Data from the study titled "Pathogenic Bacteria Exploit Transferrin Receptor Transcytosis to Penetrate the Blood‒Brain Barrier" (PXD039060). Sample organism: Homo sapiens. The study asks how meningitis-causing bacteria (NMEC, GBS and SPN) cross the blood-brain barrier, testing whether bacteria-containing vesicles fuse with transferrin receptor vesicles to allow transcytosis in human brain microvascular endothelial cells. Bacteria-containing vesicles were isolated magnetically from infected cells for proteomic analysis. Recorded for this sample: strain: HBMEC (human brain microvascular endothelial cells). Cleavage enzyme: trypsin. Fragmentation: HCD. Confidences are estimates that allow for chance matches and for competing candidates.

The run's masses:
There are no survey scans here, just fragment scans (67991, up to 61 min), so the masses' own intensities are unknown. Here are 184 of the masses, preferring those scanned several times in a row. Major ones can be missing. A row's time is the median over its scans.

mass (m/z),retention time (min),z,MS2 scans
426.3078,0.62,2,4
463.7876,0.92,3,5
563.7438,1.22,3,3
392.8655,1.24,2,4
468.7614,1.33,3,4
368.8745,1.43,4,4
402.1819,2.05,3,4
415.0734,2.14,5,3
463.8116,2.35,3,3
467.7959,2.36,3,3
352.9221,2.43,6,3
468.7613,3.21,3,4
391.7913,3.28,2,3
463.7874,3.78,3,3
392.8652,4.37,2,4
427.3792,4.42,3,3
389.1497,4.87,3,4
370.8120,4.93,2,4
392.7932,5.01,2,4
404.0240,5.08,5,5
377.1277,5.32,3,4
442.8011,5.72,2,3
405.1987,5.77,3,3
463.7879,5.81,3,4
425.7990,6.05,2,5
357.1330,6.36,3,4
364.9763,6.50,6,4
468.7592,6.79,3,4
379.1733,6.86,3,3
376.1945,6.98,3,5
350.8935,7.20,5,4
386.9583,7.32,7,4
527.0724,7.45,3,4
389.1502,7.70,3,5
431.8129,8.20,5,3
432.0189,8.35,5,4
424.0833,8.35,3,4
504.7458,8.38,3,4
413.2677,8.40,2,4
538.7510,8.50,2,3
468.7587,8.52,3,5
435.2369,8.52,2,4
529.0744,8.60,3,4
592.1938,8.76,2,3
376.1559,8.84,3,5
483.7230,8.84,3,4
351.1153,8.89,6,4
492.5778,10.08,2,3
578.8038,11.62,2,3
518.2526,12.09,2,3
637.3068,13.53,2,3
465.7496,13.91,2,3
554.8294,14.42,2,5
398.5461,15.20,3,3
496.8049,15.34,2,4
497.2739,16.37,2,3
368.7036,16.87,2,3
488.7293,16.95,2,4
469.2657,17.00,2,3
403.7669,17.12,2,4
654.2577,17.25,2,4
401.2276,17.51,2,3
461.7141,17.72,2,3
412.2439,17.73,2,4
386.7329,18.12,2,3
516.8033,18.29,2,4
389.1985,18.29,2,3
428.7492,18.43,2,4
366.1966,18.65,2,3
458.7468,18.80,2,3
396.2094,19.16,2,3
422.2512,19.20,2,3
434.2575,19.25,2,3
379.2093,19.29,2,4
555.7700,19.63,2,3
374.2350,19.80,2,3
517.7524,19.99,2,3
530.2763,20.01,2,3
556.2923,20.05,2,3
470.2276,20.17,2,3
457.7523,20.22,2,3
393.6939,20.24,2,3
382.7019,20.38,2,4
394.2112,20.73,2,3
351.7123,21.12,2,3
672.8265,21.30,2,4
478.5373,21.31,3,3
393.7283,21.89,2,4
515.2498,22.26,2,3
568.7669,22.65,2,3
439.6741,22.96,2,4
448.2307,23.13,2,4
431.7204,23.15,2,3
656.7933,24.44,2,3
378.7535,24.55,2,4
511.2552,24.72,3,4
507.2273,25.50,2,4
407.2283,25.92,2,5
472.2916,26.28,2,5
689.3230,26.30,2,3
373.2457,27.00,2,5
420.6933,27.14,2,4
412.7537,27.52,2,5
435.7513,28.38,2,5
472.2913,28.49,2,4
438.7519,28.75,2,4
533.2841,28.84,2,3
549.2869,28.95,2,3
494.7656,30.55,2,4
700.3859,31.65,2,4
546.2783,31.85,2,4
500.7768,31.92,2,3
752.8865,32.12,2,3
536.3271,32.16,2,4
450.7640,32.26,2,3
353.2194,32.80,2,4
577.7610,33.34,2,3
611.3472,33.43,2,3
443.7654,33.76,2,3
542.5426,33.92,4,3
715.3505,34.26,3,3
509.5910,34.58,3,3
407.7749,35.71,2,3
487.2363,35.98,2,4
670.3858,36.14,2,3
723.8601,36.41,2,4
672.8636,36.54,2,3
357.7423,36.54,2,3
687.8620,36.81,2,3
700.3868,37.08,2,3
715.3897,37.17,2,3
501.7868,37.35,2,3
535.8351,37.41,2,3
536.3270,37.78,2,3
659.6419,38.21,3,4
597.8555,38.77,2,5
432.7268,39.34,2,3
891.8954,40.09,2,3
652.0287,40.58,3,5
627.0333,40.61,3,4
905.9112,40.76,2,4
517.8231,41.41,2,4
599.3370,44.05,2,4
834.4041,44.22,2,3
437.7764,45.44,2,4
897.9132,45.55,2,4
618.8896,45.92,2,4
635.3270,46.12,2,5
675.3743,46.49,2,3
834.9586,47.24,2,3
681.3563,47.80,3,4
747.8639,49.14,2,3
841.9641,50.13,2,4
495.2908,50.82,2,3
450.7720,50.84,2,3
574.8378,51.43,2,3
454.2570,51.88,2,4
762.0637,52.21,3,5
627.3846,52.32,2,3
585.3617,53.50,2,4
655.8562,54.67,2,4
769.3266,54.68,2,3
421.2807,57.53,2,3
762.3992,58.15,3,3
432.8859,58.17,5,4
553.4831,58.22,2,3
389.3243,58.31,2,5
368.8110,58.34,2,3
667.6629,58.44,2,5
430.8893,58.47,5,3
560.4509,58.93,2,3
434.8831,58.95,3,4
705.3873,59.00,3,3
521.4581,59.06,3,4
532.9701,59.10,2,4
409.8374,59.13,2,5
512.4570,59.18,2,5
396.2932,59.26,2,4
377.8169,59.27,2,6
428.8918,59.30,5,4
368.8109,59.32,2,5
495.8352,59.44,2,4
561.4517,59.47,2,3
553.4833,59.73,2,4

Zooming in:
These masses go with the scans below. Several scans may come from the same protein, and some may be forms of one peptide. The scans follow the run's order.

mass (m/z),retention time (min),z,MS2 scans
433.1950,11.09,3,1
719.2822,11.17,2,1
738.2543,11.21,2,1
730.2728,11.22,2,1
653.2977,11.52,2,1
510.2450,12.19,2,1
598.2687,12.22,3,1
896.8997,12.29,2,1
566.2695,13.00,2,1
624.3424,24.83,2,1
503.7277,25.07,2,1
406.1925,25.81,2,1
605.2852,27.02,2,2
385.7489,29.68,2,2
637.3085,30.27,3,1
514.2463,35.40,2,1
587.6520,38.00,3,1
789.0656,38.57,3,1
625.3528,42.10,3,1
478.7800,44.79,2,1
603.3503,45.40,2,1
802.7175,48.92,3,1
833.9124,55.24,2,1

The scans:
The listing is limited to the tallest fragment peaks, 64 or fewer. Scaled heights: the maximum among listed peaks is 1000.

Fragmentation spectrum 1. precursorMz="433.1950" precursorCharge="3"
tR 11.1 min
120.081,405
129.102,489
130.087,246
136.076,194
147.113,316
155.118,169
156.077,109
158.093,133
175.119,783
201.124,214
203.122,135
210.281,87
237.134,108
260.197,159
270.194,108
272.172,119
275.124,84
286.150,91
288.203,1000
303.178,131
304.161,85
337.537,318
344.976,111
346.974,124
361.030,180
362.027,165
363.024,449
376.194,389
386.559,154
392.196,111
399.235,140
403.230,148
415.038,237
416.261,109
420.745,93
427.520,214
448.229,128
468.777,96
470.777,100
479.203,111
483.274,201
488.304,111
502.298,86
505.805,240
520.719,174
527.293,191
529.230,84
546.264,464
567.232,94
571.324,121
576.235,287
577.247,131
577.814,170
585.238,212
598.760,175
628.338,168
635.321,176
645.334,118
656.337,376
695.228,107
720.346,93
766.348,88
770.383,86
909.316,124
Peptide call: no reliable match

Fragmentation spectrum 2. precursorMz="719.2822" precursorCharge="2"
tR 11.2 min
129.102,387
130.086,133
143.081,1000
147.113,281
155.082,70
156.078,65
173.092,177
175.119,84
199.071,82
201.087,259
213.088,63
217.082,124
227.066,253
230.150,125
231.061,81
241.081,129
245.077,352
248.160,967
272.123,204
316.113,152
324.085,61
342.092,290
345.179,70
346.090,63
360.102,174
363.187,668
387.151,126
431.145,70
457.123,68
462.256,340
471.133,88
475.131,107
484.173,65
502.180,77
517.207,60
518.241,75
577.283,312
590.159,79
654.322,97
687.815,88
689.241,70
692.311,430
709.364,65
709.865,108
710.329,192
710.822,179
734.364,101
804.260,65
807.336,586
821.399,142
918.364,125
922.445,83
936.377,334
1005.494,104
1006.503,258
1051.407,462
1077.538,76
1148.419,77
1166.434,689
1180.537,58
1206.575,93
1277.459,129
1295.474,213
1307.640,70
Peptide call: AAEDDEDDDVDTK (99%)
Protein: Prothymosin alpha (PTMA, P06454)
Ion assignments: 143.081 b2; 248.160 y2; 1166.434 y10; 363.187 y3; 807.336 y7; 1051.407 y9; 692.311 y6; 129.102 y1-H2O; 245.077 ED internal; 462.256 y4; 936.377 y8; 577.283 y5; 342.092 EDD-H2O internal; 147.113 y1; 201.087 AE internal; 227.066 ED-H2O internal; 1295.474 y11; 272.123 b3; 173.092 AE-CO internal; 360.102 EDD internal; 316.113 AED internal; 130.086 y1-NH3; 1277.459 y11-H2O; 387.151 b4; 918.364 y8-H2O; 230.150 y2-H2O; 217.082 DT internal; 475.131 DDED internal; 199.071 DT-H2O internal; 231.061 DD internal; 1148.419 y10-H2O; 502.180 b5; 345.179 y3-H2O; 484.173 b5-H2O; 346.090 DDD internal

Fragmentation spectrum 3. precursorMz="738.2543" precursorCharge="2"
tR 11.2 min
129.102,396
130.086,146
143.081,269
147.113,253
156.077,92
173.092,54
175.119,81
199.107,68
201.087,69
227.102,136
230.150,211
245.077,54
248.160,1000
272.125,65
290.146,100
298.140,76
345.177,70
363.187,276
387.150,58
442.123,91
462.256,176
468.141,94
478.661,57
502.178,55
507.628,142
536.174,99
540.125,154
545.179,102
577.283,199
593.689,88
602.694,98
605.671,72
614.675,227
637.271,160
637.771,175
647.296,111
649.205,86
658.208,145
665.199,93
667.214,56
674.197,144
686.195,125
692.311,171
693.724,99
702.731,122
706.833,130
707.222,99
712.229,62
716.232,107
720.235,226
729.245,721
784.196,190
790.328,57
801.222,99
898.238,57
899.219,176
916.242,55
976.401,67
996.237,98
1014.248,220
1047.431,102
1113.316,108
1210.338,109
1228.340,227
Against scan 2, this peptide measures about 37.94 Da heavier. Shared peaks include scan 2's b4, b5, y1, y2, y3, y4, y5 and y6.
Peptide call: AAEDDEDDDVDTK and a calcium ion in place of two protons (+37.947 Da), position not fixed by the fragments (90%)
Protein: Prothymosin alpha (PTMA, P06454)
Ion assignments: 248.160 y2; 729.245 precursor-H2O++; 129.102 y1-H2O; 363.187 y3; 143.081 b2; 147.113 y1; 1228.340 b11; 1014.248 b9; 230.150 y2-H2O; 577.283 y5; 784.196 b7; 899.219 b8; 462.256 y4; 692.311 y6; 130.086 y1-NH3; 658.208 y11-H2O++; 702.731 y12++; 1210.338 b11-H2O; 1113.316 b10; 545.179 y9++; 693.724 y12-H2O++; 536.174 y9-H2O++; 602.694 y10++; 996.237 b9-H2O; 593.689 y10-H2O++; 345.177 y3-H2O; 201.087 AE internal; 272.125 b3; 387.150 b4; 478.661 y8-H2O++; 667.214 y11++; 502.178 b5; 245.077 ED internal; 173.092 AE-CO internal

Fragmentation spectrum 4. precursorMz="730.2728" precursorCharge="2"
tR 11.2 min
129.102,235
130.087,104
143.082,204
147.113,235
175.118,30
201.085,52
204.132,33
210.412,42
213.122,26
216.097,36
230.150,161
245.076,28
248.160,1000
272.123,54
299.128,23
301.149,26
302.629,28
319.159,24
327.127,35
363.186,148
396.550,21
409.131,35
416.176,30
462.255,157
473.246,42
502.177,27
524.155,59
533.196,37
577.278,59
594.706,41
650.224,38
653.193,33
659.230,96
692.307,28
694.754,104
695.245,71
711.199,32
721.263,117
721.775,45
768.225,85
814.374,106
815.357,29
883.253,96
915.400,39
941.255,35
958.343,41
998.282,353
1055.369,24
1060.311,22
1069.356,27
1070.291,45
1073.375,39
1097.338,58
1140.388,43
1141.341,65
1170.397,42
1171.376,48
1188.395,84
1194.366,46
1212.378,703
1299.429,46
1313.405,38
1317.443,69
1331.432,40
Against scan 2, this peptide measures about 21.98 Da heavier. The peaks in common include scan 2's b3, b5, y1, y2, y3, y4, y5 and y6. Shifted by that mass: that scan's y8 to 958.343, y9 to 1073.375, y10 to 1188.395, y11 to 1317.443.
Peptide call: AAEDDEDDDVDTK + a sodium ion in place of a proton (+21.982 Da) (site open) (90%)
Protein: Prothymosin alpha (PTMA, P06454)
Ion assignments: 248.160 y2; 1212.378 b11; 998.282 b9; 129.102 y1-H2O; 147.113 y1; 143.082 b2; 230.150 y2-H2O; 462.255 y4; 363.186 y3; 721.263 precursor-H2O++; 694.754 y12++; 130.087 y1-NH3; 659.230 y11++; 883.253 b8; 768.225 b7; 1188.395 y10; 1317.443 y11; 577.278 y5; 1097.338 b10; 272.123 b3; 201.085 AE internal; 1171.376 y10-NH3; 1299.429 y11-H2O; 1194.366 b11-H2O; 1170.397 y10-H2O; 958.343 y8; 594.706 y10++; 1073.375 y9; 650.224 y11-H2O++; 1313.405 b12; 653.193 b6; 692.307 y6; 245.076 ED internal; 1069.356 a10; 502.177 b5; 1055.369 y9-H2O

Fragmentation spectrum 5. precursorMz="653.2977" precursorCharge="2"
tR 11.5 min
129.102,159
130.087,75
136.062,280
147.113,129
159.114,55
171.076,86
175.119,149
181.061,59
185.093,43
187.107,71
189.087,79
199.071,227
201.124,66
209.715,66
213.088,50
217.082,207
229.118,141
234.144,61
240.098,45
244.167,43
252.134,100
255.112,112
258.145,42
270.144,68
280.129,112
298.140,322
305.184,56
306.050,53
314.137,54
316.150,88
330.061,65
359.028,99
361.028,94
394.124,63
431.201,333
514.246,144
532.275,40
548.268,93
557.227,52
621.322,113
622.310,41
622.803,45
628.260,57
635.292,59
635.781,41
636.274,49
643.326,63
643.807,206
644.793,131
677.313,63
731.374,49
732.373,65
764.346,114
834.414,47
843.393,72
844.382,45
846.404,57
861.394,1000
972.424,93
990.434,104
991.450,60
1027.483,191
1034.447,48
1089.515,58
Peptide call: ESVEPSENEASK (99%)
Protein: Pinin (PNN, Q9H307)
Ion assignments: 861.394 y8; 431.201 y8++; 298.140 b3-H2O; 199.071 b2-H2O; 217.082 b2; 129.102 y1-H2O; 229.118 VE internal; 147.113 y1; 764.346 y7; 990.434 y9; 972.424 y9-H2O; 548.268 y5; 316.150 b3; 189.087 a2; 130.087 y1-NH3; 843.393 y8-H2O; 187.107 SV internal; 201.124 VE-CO internal; 677.313 y6; 234.144 y2; 1089.515 y10; 628.260 PSENEA internal; 305.184 y3; 159.114 SV-CO internal; 314.137 EPS internal; 185.093 PS internal

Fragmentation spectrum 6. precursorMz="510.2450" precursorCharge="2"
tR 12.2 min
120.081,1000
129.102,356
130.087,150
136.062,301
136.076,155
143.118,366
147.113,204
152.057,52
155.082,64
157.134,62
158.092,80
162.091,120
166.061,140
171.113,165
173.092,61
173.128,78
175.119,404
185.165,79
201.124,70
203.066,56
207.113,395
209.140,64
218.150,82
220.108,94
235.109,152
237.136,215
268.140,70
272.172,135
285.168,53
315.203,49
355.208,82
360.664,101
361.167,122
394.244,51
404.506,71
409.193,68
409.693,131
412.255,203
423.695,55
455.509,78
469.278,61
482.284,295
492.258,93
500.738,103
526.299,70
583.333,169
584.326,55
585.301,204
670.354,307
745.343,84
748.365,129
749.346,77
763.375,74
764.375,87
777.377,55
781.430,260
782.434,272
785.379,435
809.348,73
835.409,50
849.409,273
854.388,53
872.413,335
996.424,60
Peptide call: FSDSGGGPPAK (99%)
Protein: Pinin (PNN, Q9H307)
Ion assignments: 120.081 immonium F; 785.379 y9; 207.113 a2; 129.102 y1-H2O; 872.413 y10; 670.354 y8; 147.113 y1; 412.255 y4; 235.109 b2; 130.087 y1-NH3; 218.150 y2; 201.124 y2-NH3; 526.299 y6; 469.278 y5; 394.244 y4-H2O; 315.203 y3

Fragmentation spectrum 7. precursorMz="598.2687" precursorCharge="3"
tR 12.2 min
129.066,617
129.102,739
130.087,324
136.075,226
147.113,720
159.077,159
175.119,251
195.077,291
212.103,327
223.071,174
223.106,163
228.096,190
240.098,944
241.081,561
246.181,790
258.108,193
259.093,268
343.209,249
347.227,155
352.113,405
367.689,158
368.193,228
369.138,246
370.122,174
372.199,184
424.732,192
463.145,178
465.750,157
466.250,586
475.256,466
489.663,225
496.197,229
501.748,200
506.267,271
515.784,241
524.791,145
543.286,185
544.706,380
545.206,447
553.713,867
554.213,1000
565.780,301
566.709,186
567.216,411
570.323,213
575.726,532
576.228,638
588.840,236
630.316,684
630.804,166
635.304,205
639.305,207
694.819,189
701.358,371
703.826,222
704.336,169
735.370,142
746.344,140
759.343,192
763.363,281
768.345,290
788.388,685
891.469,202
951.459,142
Peptide call: EQEEEEQKQEMEVK (99%)
Protein: Pinin (PNN, Q9H307)
Ion assignments: 240.098 b2-H2O; 246.181 y2; 129.102 y1-H2O; 147.113 y1; 241.081 b2-NH3; 130.087 y1-NH3; 565.780 y9-H2O++; 768.345 y12++; 763.363 y6; 506.267 y4; 369.138 b3-H2O; 703.826 y11++; 639.305 y10++; 635.304 y5; 891.469 y7; 501.748 y8-NH3++; 258.108 b2; 759.343 y12-H2O++; 694.819 y11-H2O++; 370.122 b3-NH3; 746.344 y6-NH3

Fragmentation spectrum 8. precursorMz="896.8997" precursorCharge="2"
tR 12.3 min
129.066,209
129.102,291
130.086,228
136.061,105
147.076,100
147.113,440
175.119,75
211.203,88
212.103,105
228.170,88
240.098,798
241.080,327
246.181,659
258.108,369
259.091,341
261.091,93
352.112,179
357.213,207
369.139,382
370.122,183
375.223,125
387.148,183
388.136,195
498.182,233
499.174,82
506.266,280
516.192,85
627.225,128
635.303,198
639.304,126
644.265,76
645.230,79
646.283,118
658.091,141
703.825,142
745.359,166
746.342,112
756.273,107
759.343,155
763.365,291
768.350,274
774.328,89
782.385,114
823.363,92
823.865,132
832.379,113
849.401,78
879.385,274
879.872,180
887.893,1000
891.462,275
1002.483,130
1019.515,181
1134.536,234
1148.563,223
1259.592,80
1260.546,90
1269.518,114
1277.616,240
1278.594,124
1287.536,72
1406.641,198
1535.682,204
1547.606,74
The same neutral mass as scan 7, in a different charge state and at about the same time. Shared peaks include that scan's y2, y4, y5, y6, y7, y10++, y11++ and y12++.
Peptide call: EQEEEEQKQEMEVK (99%)
Protein: Pinin (PNN, Q9H307)
Ion assignments: 887.893 precursor-H2O++; 240.098 b2-H2O; 246.181 y2; 147.113 y1; 369.139 b3-H2O; 258.108 b2; 259.091 EE internal; 241.080 b2-NH3; 129.102 y1-H2O; 763.365 y6; 506.266 y4; 891.462 y7; 768.350 y12++; 1277.616 y10; 498.182 b4-H2O; 130.086 y1-NH3; 1148.563 y9; 357.213 y3-H2O; 1535.682 y12; 635.303 y5; 1406.641 y11; 388.136 EEE internal; 387.148 b3; 370.122 b3-NH3; 1019.515 y8; 745.359 y6-H2O; 759.343 y12-H2O++; 703.825 y11++; 823.865 y13-NH3++; 1002.483 y8-NH3; 627.225 b5-H2O; 639.304 y10++; 375.223 y3; 1269.518 b10-H2O; 832.379 y13++; 746.342 y6-NH3; 756.273 b6-H2O; 261.091 EM internal; 823.363 y13-H2O++; 228.170 y2-H2O; 516.192 b4; 499.174 b4-NH3; 1259.592 y10-H2O; 645.230 b5; 644.265 b10++; 1547.606 b12; 1287.536 b10

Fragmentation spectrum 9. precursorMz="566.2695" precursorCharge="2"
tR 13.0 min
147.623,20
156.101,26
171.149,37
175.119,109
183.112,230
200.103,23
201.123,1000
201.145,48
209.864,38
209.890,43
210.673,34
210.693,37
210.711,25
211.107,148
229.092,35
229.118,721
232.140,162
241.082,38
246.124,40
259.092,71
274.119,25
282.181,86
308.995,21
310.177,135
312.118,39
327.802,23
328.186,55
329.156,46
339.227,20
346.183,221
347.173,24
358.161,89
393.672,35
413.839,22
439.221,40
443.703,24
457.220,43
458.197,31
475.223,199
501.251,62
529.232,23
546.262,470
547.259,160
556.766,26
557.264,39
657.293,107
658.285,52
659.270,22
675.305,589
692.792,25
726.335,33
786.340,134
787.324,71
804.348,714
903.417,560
Peptide call: EVVEEAENGR (99%)
Protein: Prothymosin alpha (PTMA, P06454)
Ion assignments: 201.123 a2; 229.118 b2; 804.348 y7; 675.305 y6; 903.417 y8; 546.262 y5; 346.183 y3; 475.223 y4; 232.140 y2; 211.107 b2-H2O; 310.177 b3-H2O; 175.119 y1; 657.293 y6-H2O; 358.161 VEE internal; 787.324 y7-NH3; 259.092 EE internal; 328.186 b3; 658.285 y6-NH3; 329.156 y3-NH3; 439.221 b4-H2O; 557.264 precursor-H2O++; 241.082 EE-H2O internal; 393.672 y7-H2O++; 458.197 y4-NH3; 443.703 y8-NH3++; 529.232 y5-NH3

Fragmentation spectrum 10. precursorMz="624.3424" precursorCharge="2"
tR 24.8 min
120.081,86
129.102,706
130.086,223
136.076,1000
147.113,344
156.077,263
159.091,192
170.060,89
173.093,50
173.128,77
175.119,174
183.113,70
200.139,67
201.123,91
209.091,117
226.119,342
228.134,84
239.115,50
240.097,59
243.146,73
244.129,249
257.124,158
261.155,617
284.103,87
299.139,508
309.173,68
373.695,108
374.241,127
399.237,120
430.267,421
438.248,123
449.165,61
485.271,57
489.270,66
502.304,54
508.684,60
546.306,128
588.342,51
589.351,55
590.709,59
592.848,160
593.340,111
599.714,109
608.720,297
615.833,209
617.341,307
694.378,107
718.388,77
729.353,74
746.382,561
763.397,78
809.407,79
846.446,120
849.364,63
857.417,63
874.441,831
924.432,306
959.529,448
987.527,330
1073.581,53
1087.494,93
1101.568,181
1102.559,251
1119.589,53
Peptide call: RIEFAEQINK (99%)
Protein: Pinin (PNN, Q9H307)
Ion assignments: 874.441 b7; 129.102 y1-H2O; 261.155 y2; 746.382 b6; 959.529 a8; 147.113 y1; 987.527 b8; 617.341 b5; 244.129 y2-NH3; 130.086 y1-NH3; 615.833 precursor-NH3++; 1101.568 b9; 546.306 b4; 374.241 y3; 399.237 b3; 846.446 a7; 373.695 b6++; 120.081 immonium F; 718.388 a6; 729.353 b6-NH3; 243.146 y2-H2O; 309.173 b5++; 857.417 b7-NH3; 485.271 y4-NH3

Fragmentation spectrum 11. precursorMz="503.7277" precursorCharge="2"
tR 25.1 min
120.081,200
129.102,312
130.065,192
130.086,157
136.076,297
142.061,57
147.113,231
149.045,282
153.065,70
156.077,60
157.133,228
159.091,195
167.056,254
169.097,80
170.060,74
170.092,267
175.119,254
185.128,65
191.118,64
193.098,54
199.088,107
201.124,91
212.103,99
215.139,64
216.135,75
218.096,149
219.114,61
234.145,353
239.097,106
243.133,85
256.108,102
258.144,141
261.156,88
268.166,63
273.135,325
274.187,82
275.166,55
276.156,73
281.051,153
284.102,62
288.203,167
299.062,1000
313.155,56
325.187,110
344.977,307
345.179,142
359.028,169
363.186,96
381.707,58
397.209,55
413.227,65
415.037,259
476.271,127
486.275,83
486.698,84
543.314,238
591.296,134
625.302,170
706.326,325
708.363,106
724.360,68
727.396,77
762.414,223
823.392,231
Peptide call: NWDDIESK (99%)
Protein: Centrosomal protein of 170 kDa (CEP170, Q5SW79) (or a close relative)
Ion assignments: 234.145 y2; 273.135 a2; 706.326 y6; 129.102 y1-H2O; 147.113 y1; 159.091 immonium W; 130.086 y1-NH3; 345.179 y3-H2O; 591.296 y5; 476.271 y4; 363.186 y3; 216.135 y2-H2O; 284.102 b2-NH3

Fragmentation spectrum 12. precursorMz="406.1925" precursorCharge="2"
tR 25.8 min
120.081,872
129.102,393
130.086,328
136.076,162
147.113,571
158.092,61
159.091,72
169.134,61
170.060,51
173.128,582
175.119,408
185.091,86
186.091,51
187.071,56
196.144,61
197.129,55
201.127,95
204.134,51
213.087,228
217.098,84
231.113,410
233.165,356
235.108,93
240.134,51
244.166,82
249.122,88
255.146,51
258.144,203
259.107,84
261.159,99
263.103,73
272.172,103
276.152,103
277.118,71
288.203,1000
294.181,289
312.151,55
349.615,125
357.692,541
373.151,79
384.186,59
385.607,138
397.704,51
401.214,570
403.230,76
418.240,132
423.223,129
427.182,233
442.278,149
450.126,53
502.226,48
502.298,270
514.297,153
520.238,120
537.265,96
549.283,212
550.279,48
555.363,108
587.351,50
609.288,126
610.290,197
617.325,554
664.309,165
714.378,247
Peptide call: FDMSGVR (95%)
Protein: WD repeat-containing protein 37 (WDR37, Q9Y2I8) (or a close relative)
Ion assignments: 120.081 immonium F; 401.214 y4-NH3; 175.119 y1; 549.283 y5; 664.309 y6; 418.240 y4; 235.108 a2; 263.103 b2; 158.092 y1-NH3

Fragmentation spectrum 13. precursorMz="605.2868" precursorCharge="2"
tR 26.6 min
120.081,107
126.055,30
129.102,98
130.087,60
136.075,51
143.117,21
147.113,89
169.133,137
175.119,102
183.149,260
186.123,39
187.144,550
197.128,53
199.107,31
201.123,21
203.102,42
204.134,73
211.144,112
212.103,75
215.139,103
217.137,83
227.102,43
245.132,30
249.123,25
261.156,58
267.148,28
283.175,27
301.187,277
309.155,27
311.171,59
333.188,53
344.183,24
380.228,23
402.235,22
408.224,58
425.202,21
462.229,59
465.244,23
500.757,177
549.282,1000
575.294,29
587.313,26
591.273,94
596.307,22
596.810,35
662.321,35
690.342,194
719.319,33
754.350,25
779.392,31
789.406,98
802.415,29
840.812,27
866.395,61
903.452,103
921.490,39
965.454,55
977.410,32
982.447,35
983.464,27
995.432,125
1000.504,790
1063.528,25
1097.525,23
Peptide call: TIEFDDSTPGK (99%)
Protein: Centrosomal protein of 170 kDa (CEP170, Q5SW79)
Ion assignments: 187.144 a2; 301.187 y3; 995.432 y9; 120.081 immonium F; 215.139 b2; 129.102 y1-H2O; 147.113 y1; 204.134 y2; 866.395 y8; 130.087 y1-NH3; 197.128 b2-H2O; 186.123 y2-H2O; 719.319 y7; 283.175 y3-H2O; 344.183 b3; 402.235 y4

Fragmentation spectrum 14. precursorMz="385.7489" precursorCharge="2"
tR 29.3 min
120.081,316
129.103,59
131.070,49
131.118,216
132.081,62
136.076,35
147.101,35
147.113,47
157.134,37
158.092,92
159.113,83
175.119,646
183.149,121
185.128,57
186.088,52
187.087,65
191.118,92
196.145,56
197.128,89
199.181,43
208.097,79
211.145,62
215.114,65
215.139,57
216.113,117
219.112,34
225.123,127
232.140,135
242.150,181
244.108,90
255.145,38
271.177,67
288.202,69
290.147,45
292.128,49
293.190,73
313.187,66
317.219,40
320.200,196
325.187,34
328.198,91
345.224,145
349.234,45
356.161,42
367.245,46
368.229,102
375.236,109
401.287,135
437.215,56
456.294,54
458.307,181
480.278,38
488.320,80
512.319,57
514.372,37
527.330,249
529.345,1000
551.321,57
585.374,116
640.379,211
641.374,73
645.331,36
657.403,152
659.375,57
Peptide call: IQAIGLR (95%)
Protein: Liprin-alpha-2 (PPFIA2, O75334) (or a close relative)
Ion assignments: 529.345 y5; 175.119 y1; 640.379 y6-NH3; 242.150 b2; 458.307 y4; 657.403 y6; 345.224 y3; 225.123 b2-NH3; 158.092 y1-NH3; 328.198 y3-NH3; 288.202 y2; 271.177 y2-NH3; 313.187 b3; 185.128 AI internal; 512.319 y5-NH3; 157.134 AI-CO internal

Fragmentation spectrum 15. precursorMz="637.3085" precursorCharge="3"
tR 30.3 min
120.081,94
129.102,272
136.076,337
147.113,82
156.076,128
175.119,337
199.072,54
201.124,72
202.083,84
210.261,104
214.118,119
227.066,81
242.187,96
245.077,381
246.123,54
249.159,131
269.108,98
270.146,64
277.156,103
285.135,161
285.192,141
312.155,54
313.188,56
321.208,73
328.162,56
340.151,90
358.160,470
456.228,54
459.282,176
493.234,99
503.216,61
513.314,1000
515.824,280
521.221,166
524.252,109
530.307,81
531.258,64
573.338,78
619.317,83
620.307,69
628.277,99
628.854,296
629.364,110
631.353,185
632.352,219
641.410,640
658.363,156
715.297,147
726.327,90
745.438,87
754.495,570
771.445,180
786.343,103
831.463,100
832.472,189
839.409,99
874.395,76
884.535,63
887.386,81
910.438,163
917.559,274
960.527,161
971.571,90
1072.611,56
Peptide call: FHPSEQLALTASGDQTAH (99%)
Protein: WD repeat-containing protein 37 (WDR37, Q9Y2I8)
Ion assignments: 358.160 y7++; 910.438 b8; 285.135 b2; 715.297 y7; 156.076 y1; 786.343 y8; 628.277 y6; 839.409 b7; 120.081 immonium F; 726.327 b6; 887.386 y9; 328.162 y3; 456.228 y4

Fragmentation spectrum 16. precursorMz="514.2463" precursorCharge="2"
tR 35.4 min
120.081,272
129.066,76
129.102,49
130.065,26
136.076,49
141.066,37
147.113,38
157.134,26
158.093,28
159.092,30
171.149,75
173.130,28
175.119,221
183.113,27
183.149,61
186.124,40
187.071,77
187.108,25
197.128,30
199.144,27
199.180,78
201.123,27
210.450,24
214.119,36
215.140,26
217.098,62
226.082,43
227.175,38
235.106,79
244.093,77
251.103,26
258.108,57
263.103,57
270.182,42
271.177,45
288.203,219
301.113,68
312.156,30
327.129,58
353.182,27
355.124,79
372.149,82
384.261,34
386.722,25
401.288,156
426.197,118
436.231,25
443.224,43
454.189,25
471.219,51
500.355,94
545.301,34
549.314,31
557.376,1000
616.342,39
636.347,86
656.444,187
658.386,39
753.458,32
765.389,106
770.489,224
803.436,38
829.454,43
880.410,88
Peptide call: FDESLNFR (99%)
Protein: Centrosomal protein of 170 kDa (CEP170, Q5SW79)
Ion assignments: 120.081 immonium F; 175.119 y1; 765.389 y6; 880.410 y7; 636.347 y5; 235.106 a2; 263.103 b2; 549.314 y4; 158.093 y1-NH3; 436.231 y3

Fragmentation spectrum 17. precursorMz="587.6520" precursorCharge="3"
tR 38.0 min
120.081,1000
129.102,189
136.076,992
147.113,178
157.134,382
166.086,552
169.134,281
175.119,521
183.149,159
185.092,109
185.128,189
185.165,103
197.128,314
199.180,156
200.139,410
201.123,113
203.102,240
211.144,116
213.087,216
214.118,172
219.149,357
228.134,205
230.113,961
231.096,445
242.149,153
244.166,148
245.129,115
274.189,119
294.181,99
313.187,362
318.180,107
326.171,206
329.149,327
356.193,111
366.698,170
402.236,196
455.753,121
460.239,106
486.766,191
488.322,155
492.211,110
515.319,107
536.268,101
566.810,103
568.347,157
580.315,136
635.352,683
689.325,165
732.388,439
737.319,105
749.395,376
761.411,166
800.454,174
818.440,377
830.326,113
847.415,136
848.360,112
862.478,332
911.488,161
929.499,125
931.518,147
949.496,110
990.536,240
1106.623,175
Peptide call: TEVPVEPVLTVHPESK (55%) or something else (45%)
Protein: Pinin (PNN, Q9H307), if the peptide is right
Ion assignments: 231.096 b2; 203.102 a2; 213.087 b2-H2O; 129.102 y1-H2O; 147.113 y1; 1106.623 y10; 455.753 y8++; 460.239 y4

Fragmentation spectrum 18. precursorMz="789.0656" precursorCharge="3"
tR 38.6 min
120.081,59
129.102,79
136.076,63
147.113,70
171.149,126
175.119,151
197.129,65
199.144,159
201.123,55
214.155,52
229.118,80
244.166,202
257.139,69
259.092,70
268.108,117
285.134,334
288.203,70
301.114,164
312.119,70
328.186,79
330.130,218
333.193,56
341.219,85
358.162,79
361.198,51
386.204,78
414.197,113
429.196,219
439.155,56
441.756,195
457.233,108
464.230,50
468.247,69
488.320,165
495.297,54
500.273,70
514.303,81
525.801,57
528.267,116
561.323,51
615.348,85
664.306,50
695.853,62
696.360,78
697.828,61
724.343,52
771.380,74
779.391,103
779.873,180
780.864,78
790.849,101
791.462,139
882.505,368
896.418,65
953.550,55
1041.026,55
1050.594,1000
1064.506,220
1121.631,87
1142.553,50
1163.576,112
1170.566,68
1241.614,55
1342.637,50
Peptide call: FHPSEQLALTASGDQTAHIWR (90%)
Protein: WD repeat-containing protein 37 (WDR37, Q9Y2I8)
Ion assignments: 285.134 b2; 175.119 y1; 257.139 a2; 1170.566 y10; 120.081 immonium F; 1041.026 y19++; 361.198 y2

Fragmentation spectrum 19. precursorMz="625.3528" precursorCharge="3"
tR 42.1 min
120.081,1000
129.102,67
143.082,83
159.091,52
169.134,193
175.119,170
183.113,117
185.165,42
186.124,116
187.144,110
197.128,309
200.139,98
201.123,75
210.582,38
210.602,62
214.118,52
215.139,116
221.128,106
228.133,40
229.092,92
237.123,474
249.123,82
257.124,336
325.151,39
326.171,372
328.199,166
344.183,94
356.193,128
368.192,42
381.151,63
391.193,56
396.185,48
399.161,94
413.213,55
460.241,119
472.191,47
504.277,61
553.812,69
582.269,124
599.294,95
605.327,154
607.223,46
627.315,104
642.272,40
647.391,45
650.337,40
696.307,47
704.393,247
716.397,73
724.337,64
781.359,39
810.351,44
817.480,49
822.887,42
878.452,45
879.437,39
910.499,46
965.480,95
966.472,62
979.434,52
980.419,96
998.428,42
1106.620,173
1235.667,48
Peptide call: LTEVPVEPVLTVHPESK (90%)
Protein: Pinin (PNN, Q9H307)
Ion assignments: 326.171 b3-H2O; 197.128 b2-H2O; 1106.620 y10; 460.241 y4; 215.139 b2; 187.144 a2; 344.183 b3; 716.397 y13++; 553.812 y10++; 129.102 y1-H2O; 1235.667 y11; 910.499 y8; 647.391 PVLTVH internal

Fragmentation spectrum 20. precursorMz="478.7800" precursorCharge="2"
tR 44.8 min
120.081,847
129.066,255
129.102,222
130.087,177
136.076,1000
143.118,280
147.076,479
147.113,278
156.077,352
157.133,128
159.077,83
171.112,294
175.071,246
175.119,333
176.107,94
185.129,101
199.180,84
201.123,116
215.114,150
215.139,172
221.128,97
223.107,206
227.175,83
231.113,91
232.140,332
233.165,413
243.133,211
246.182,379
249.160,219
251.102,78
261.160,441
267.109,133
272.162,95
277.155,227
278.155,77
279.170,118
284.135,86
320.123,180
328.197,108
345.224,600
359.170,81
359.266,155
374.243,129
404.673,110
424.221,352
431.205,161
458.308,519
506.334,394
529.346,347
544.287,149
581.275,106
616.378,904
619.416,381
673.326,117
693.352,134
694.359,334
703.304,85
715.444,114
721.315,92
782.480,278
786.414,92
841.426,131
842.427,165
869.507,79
Peptide call: SSYLFIVK (99%)
Protein: Sodium-coupled neutral amino acid symporter 2 (SLC38A2, Q96QD8)
Ion assignments: 136.076 immonium Y; 120.081 immonium F; 147.076 a2; 506.334 y4; 619.416 y5; 246.182 y2; 424.221 YLF internal; 147.113 y1; 782.480 y6; 175.071 b2; 129.102 y1-H2O; 320.123 b3-H2O; 130.087 y1-NH3; 359.266 y3; 374.243 LFI internal; 869.507 y7

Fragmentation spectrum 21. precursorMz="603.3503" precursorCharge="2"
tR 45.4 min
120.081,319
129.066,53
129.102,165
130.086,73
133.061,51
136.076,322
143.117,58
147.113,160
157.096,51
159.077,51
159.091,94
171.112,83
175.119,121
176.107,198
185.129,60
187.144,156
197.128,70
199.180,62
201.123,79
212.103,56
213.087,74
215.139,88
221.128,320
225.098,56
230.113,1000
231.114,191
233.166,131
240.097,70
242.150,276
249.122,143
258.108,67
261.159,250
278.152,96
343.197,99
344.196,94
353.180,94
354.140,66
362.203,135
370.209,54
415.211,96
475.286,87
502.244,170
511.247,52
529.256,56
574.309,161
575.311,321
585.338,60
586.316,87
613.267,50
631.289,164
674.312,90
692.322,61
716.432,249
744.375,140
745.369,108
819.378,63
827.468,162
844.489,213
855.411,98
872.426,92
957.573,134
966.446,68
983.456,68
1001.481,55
Peptide call: FTIQLQLSQK (99%)
Protein: Centrosomal protein of 170 kDa (CEP170, Q5SW79)
Ion assignments: 221.128 a2; 120.081 immonium F; 716.432 y6; 844.489 b7; 231.114 b2-H2O; 129.102 y1-H2O; 827.468 b7-NH3; 147.113 y1; 249.122 b2; 362.203 b3; 957.573 y8; 343.197 TIQ internal; 344.196 b3-H2O; 586.316 b5-NH3; 475.286 y4; 130.086 y1-NH3; 585.338 b5-H2O; 370.209 QLQ internal

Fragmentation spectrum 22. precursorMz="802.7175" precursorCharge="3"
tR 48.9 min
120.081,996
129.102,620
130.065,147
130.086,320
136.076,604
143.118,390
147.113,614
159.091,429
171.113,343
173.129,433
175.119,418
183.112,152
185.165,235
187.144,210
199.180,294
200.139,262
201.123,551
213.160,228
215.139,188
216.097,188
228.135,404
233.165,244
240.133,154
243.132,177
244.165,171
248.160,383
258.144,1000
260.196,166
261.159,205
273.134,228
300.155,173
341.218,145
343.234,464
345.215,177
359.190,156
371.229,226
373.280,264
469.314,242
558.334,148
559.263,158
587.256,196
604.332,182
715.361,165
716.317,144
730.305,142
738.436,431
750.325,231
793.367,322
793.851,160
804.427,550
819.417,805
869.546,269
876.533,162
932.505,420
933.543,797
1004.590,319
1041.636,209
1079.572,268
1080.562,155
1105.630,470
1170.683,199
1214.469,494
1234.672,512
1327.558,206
Peptide call: SSQHFYYDGELFLSQNLETK (90%)
Protein: MHC class I polypeptide-related sequence A (MICA, Q29983)
Ion assignments: 120.081 immonium F; 819.417 y7; 129.102 y1-H2O; 147.113 y1; 136.076 immonium Y; 1214.469 b10; 932.505 y8; 248.160 y2; 130.086 y1-NH3; 1079.572 y9; 750.325 b6; 1327.558 b11; 587.256 b5; 604.332 y5; 300.155 GEL internal; 715.361 y6-NH3; 559.263 a5; 359.190 y3-H2O

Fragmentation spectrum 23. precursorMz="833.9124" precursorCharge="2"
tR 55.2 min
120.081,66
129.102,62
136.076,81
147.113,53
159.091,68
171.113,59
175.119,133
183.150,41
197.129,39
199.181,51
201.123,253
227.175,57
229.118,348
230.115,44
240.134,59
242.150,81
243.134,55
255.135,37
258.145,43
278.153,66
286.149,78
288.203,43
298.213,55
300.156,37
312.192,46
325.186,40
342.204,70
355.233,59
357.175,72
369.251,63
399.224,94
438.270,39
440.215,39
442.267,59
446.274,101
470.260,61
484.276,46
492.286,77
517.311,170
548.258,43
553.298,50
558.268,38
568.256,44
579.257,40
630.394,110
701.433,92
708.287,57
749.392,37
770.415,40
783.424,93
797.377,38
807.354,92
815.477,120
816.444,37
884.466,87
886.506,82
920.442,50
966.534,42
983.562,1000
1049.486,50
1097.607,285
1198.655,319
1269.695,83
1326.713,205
Peptide call: not identified

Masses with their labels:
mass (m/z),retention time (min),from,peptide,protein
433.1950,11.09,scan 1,no label,-
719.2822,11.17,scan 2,AAEDDEDDDVDTK,PTMA
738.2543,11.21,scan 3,AAEDDEDDDVDTK with a calcium ion in place of two protons (+37.947 Da); the site is not settled,PTMA
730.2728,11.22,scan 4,AAEDDEDDDVDTK with a sodium ion in place of a proton (+21.982 Da) (unlocalised),PTMA
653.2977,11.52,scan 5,ESVEPSENEASK,PNN
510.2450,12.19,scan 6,FSDSGGGPPAK,PNN
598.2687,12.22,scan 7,EQEEEEQKQEMEVK,PNN
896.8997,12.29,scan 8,EQEEEEQKQEMEVK,PNN
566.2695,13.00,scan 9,EVVEEAENGR,PTMA
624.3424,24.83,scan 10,RIEFAEQINK,PNN
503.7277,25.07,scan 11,NWDDIESK,CEP170 (or a close relative)
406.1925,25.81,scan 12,FDMSGVR,WDR37 (or a close relative)
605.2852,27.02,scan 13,TIEFDDSTPGK,CEP170
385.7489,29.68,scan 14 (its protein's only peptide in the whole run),IQAIGLR,PPFIA2 (or a close relative) (rests on one peptide)
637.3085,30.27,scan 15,FHPSEQLALTASGDQTAH,WDR37
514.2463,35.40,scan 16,FDESLNFR,CEP170
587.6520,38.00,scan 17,TEVPVEPVLTVHPESK (uncertain),"PNN, if the peptide is right"
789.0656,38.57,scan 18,FHPSEQLALTASGDQTAHIWR,WDR37
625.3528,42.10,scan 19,LTEVPVEPVLTVHPESK,PNN
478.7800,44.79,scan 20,SSYLFIVK,SLC38A2
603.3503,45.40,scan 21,FTIQLQLSQK,CEP170
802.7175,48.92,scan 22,SSQHFYYDGELFLSQNLETK,MICA
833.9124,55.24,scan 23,no label,-

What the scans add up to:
- Scans 2, 3, 4 and 9: 2 peptides of Prothymosin alpha (PTMA, P06454). These scans cover residues 22-31 and 91-103 of its 111 residues.
- Scans 5, 6, 7, 8, 10 and 19: 5 peptides of Pinin (PNN, Q9H307). These scans cover residues 65-75, 271-280, 352-365, 412-423 and 537-553 of its 717 residues. Scan 17 may belong here too.
- Scans 11, 13, 16 and 21: 4 peptides of Centrosomal protein of 170 kDa (CEP170, Q5SW79). These scans cover residues 115-124, 281-291, 1359-1366 and 1449-1456 of its 1584 residues. 1 of the peptides could also come from a close relative.
- Scans 12, 15 and 18: 3 peptides of WD repeat-containing protein 37 (WDR37, Q9Y2I8). These scans cover residues 207-227 and 435-441 of its 494 residues. 1 of the peptides could also come from a close relative.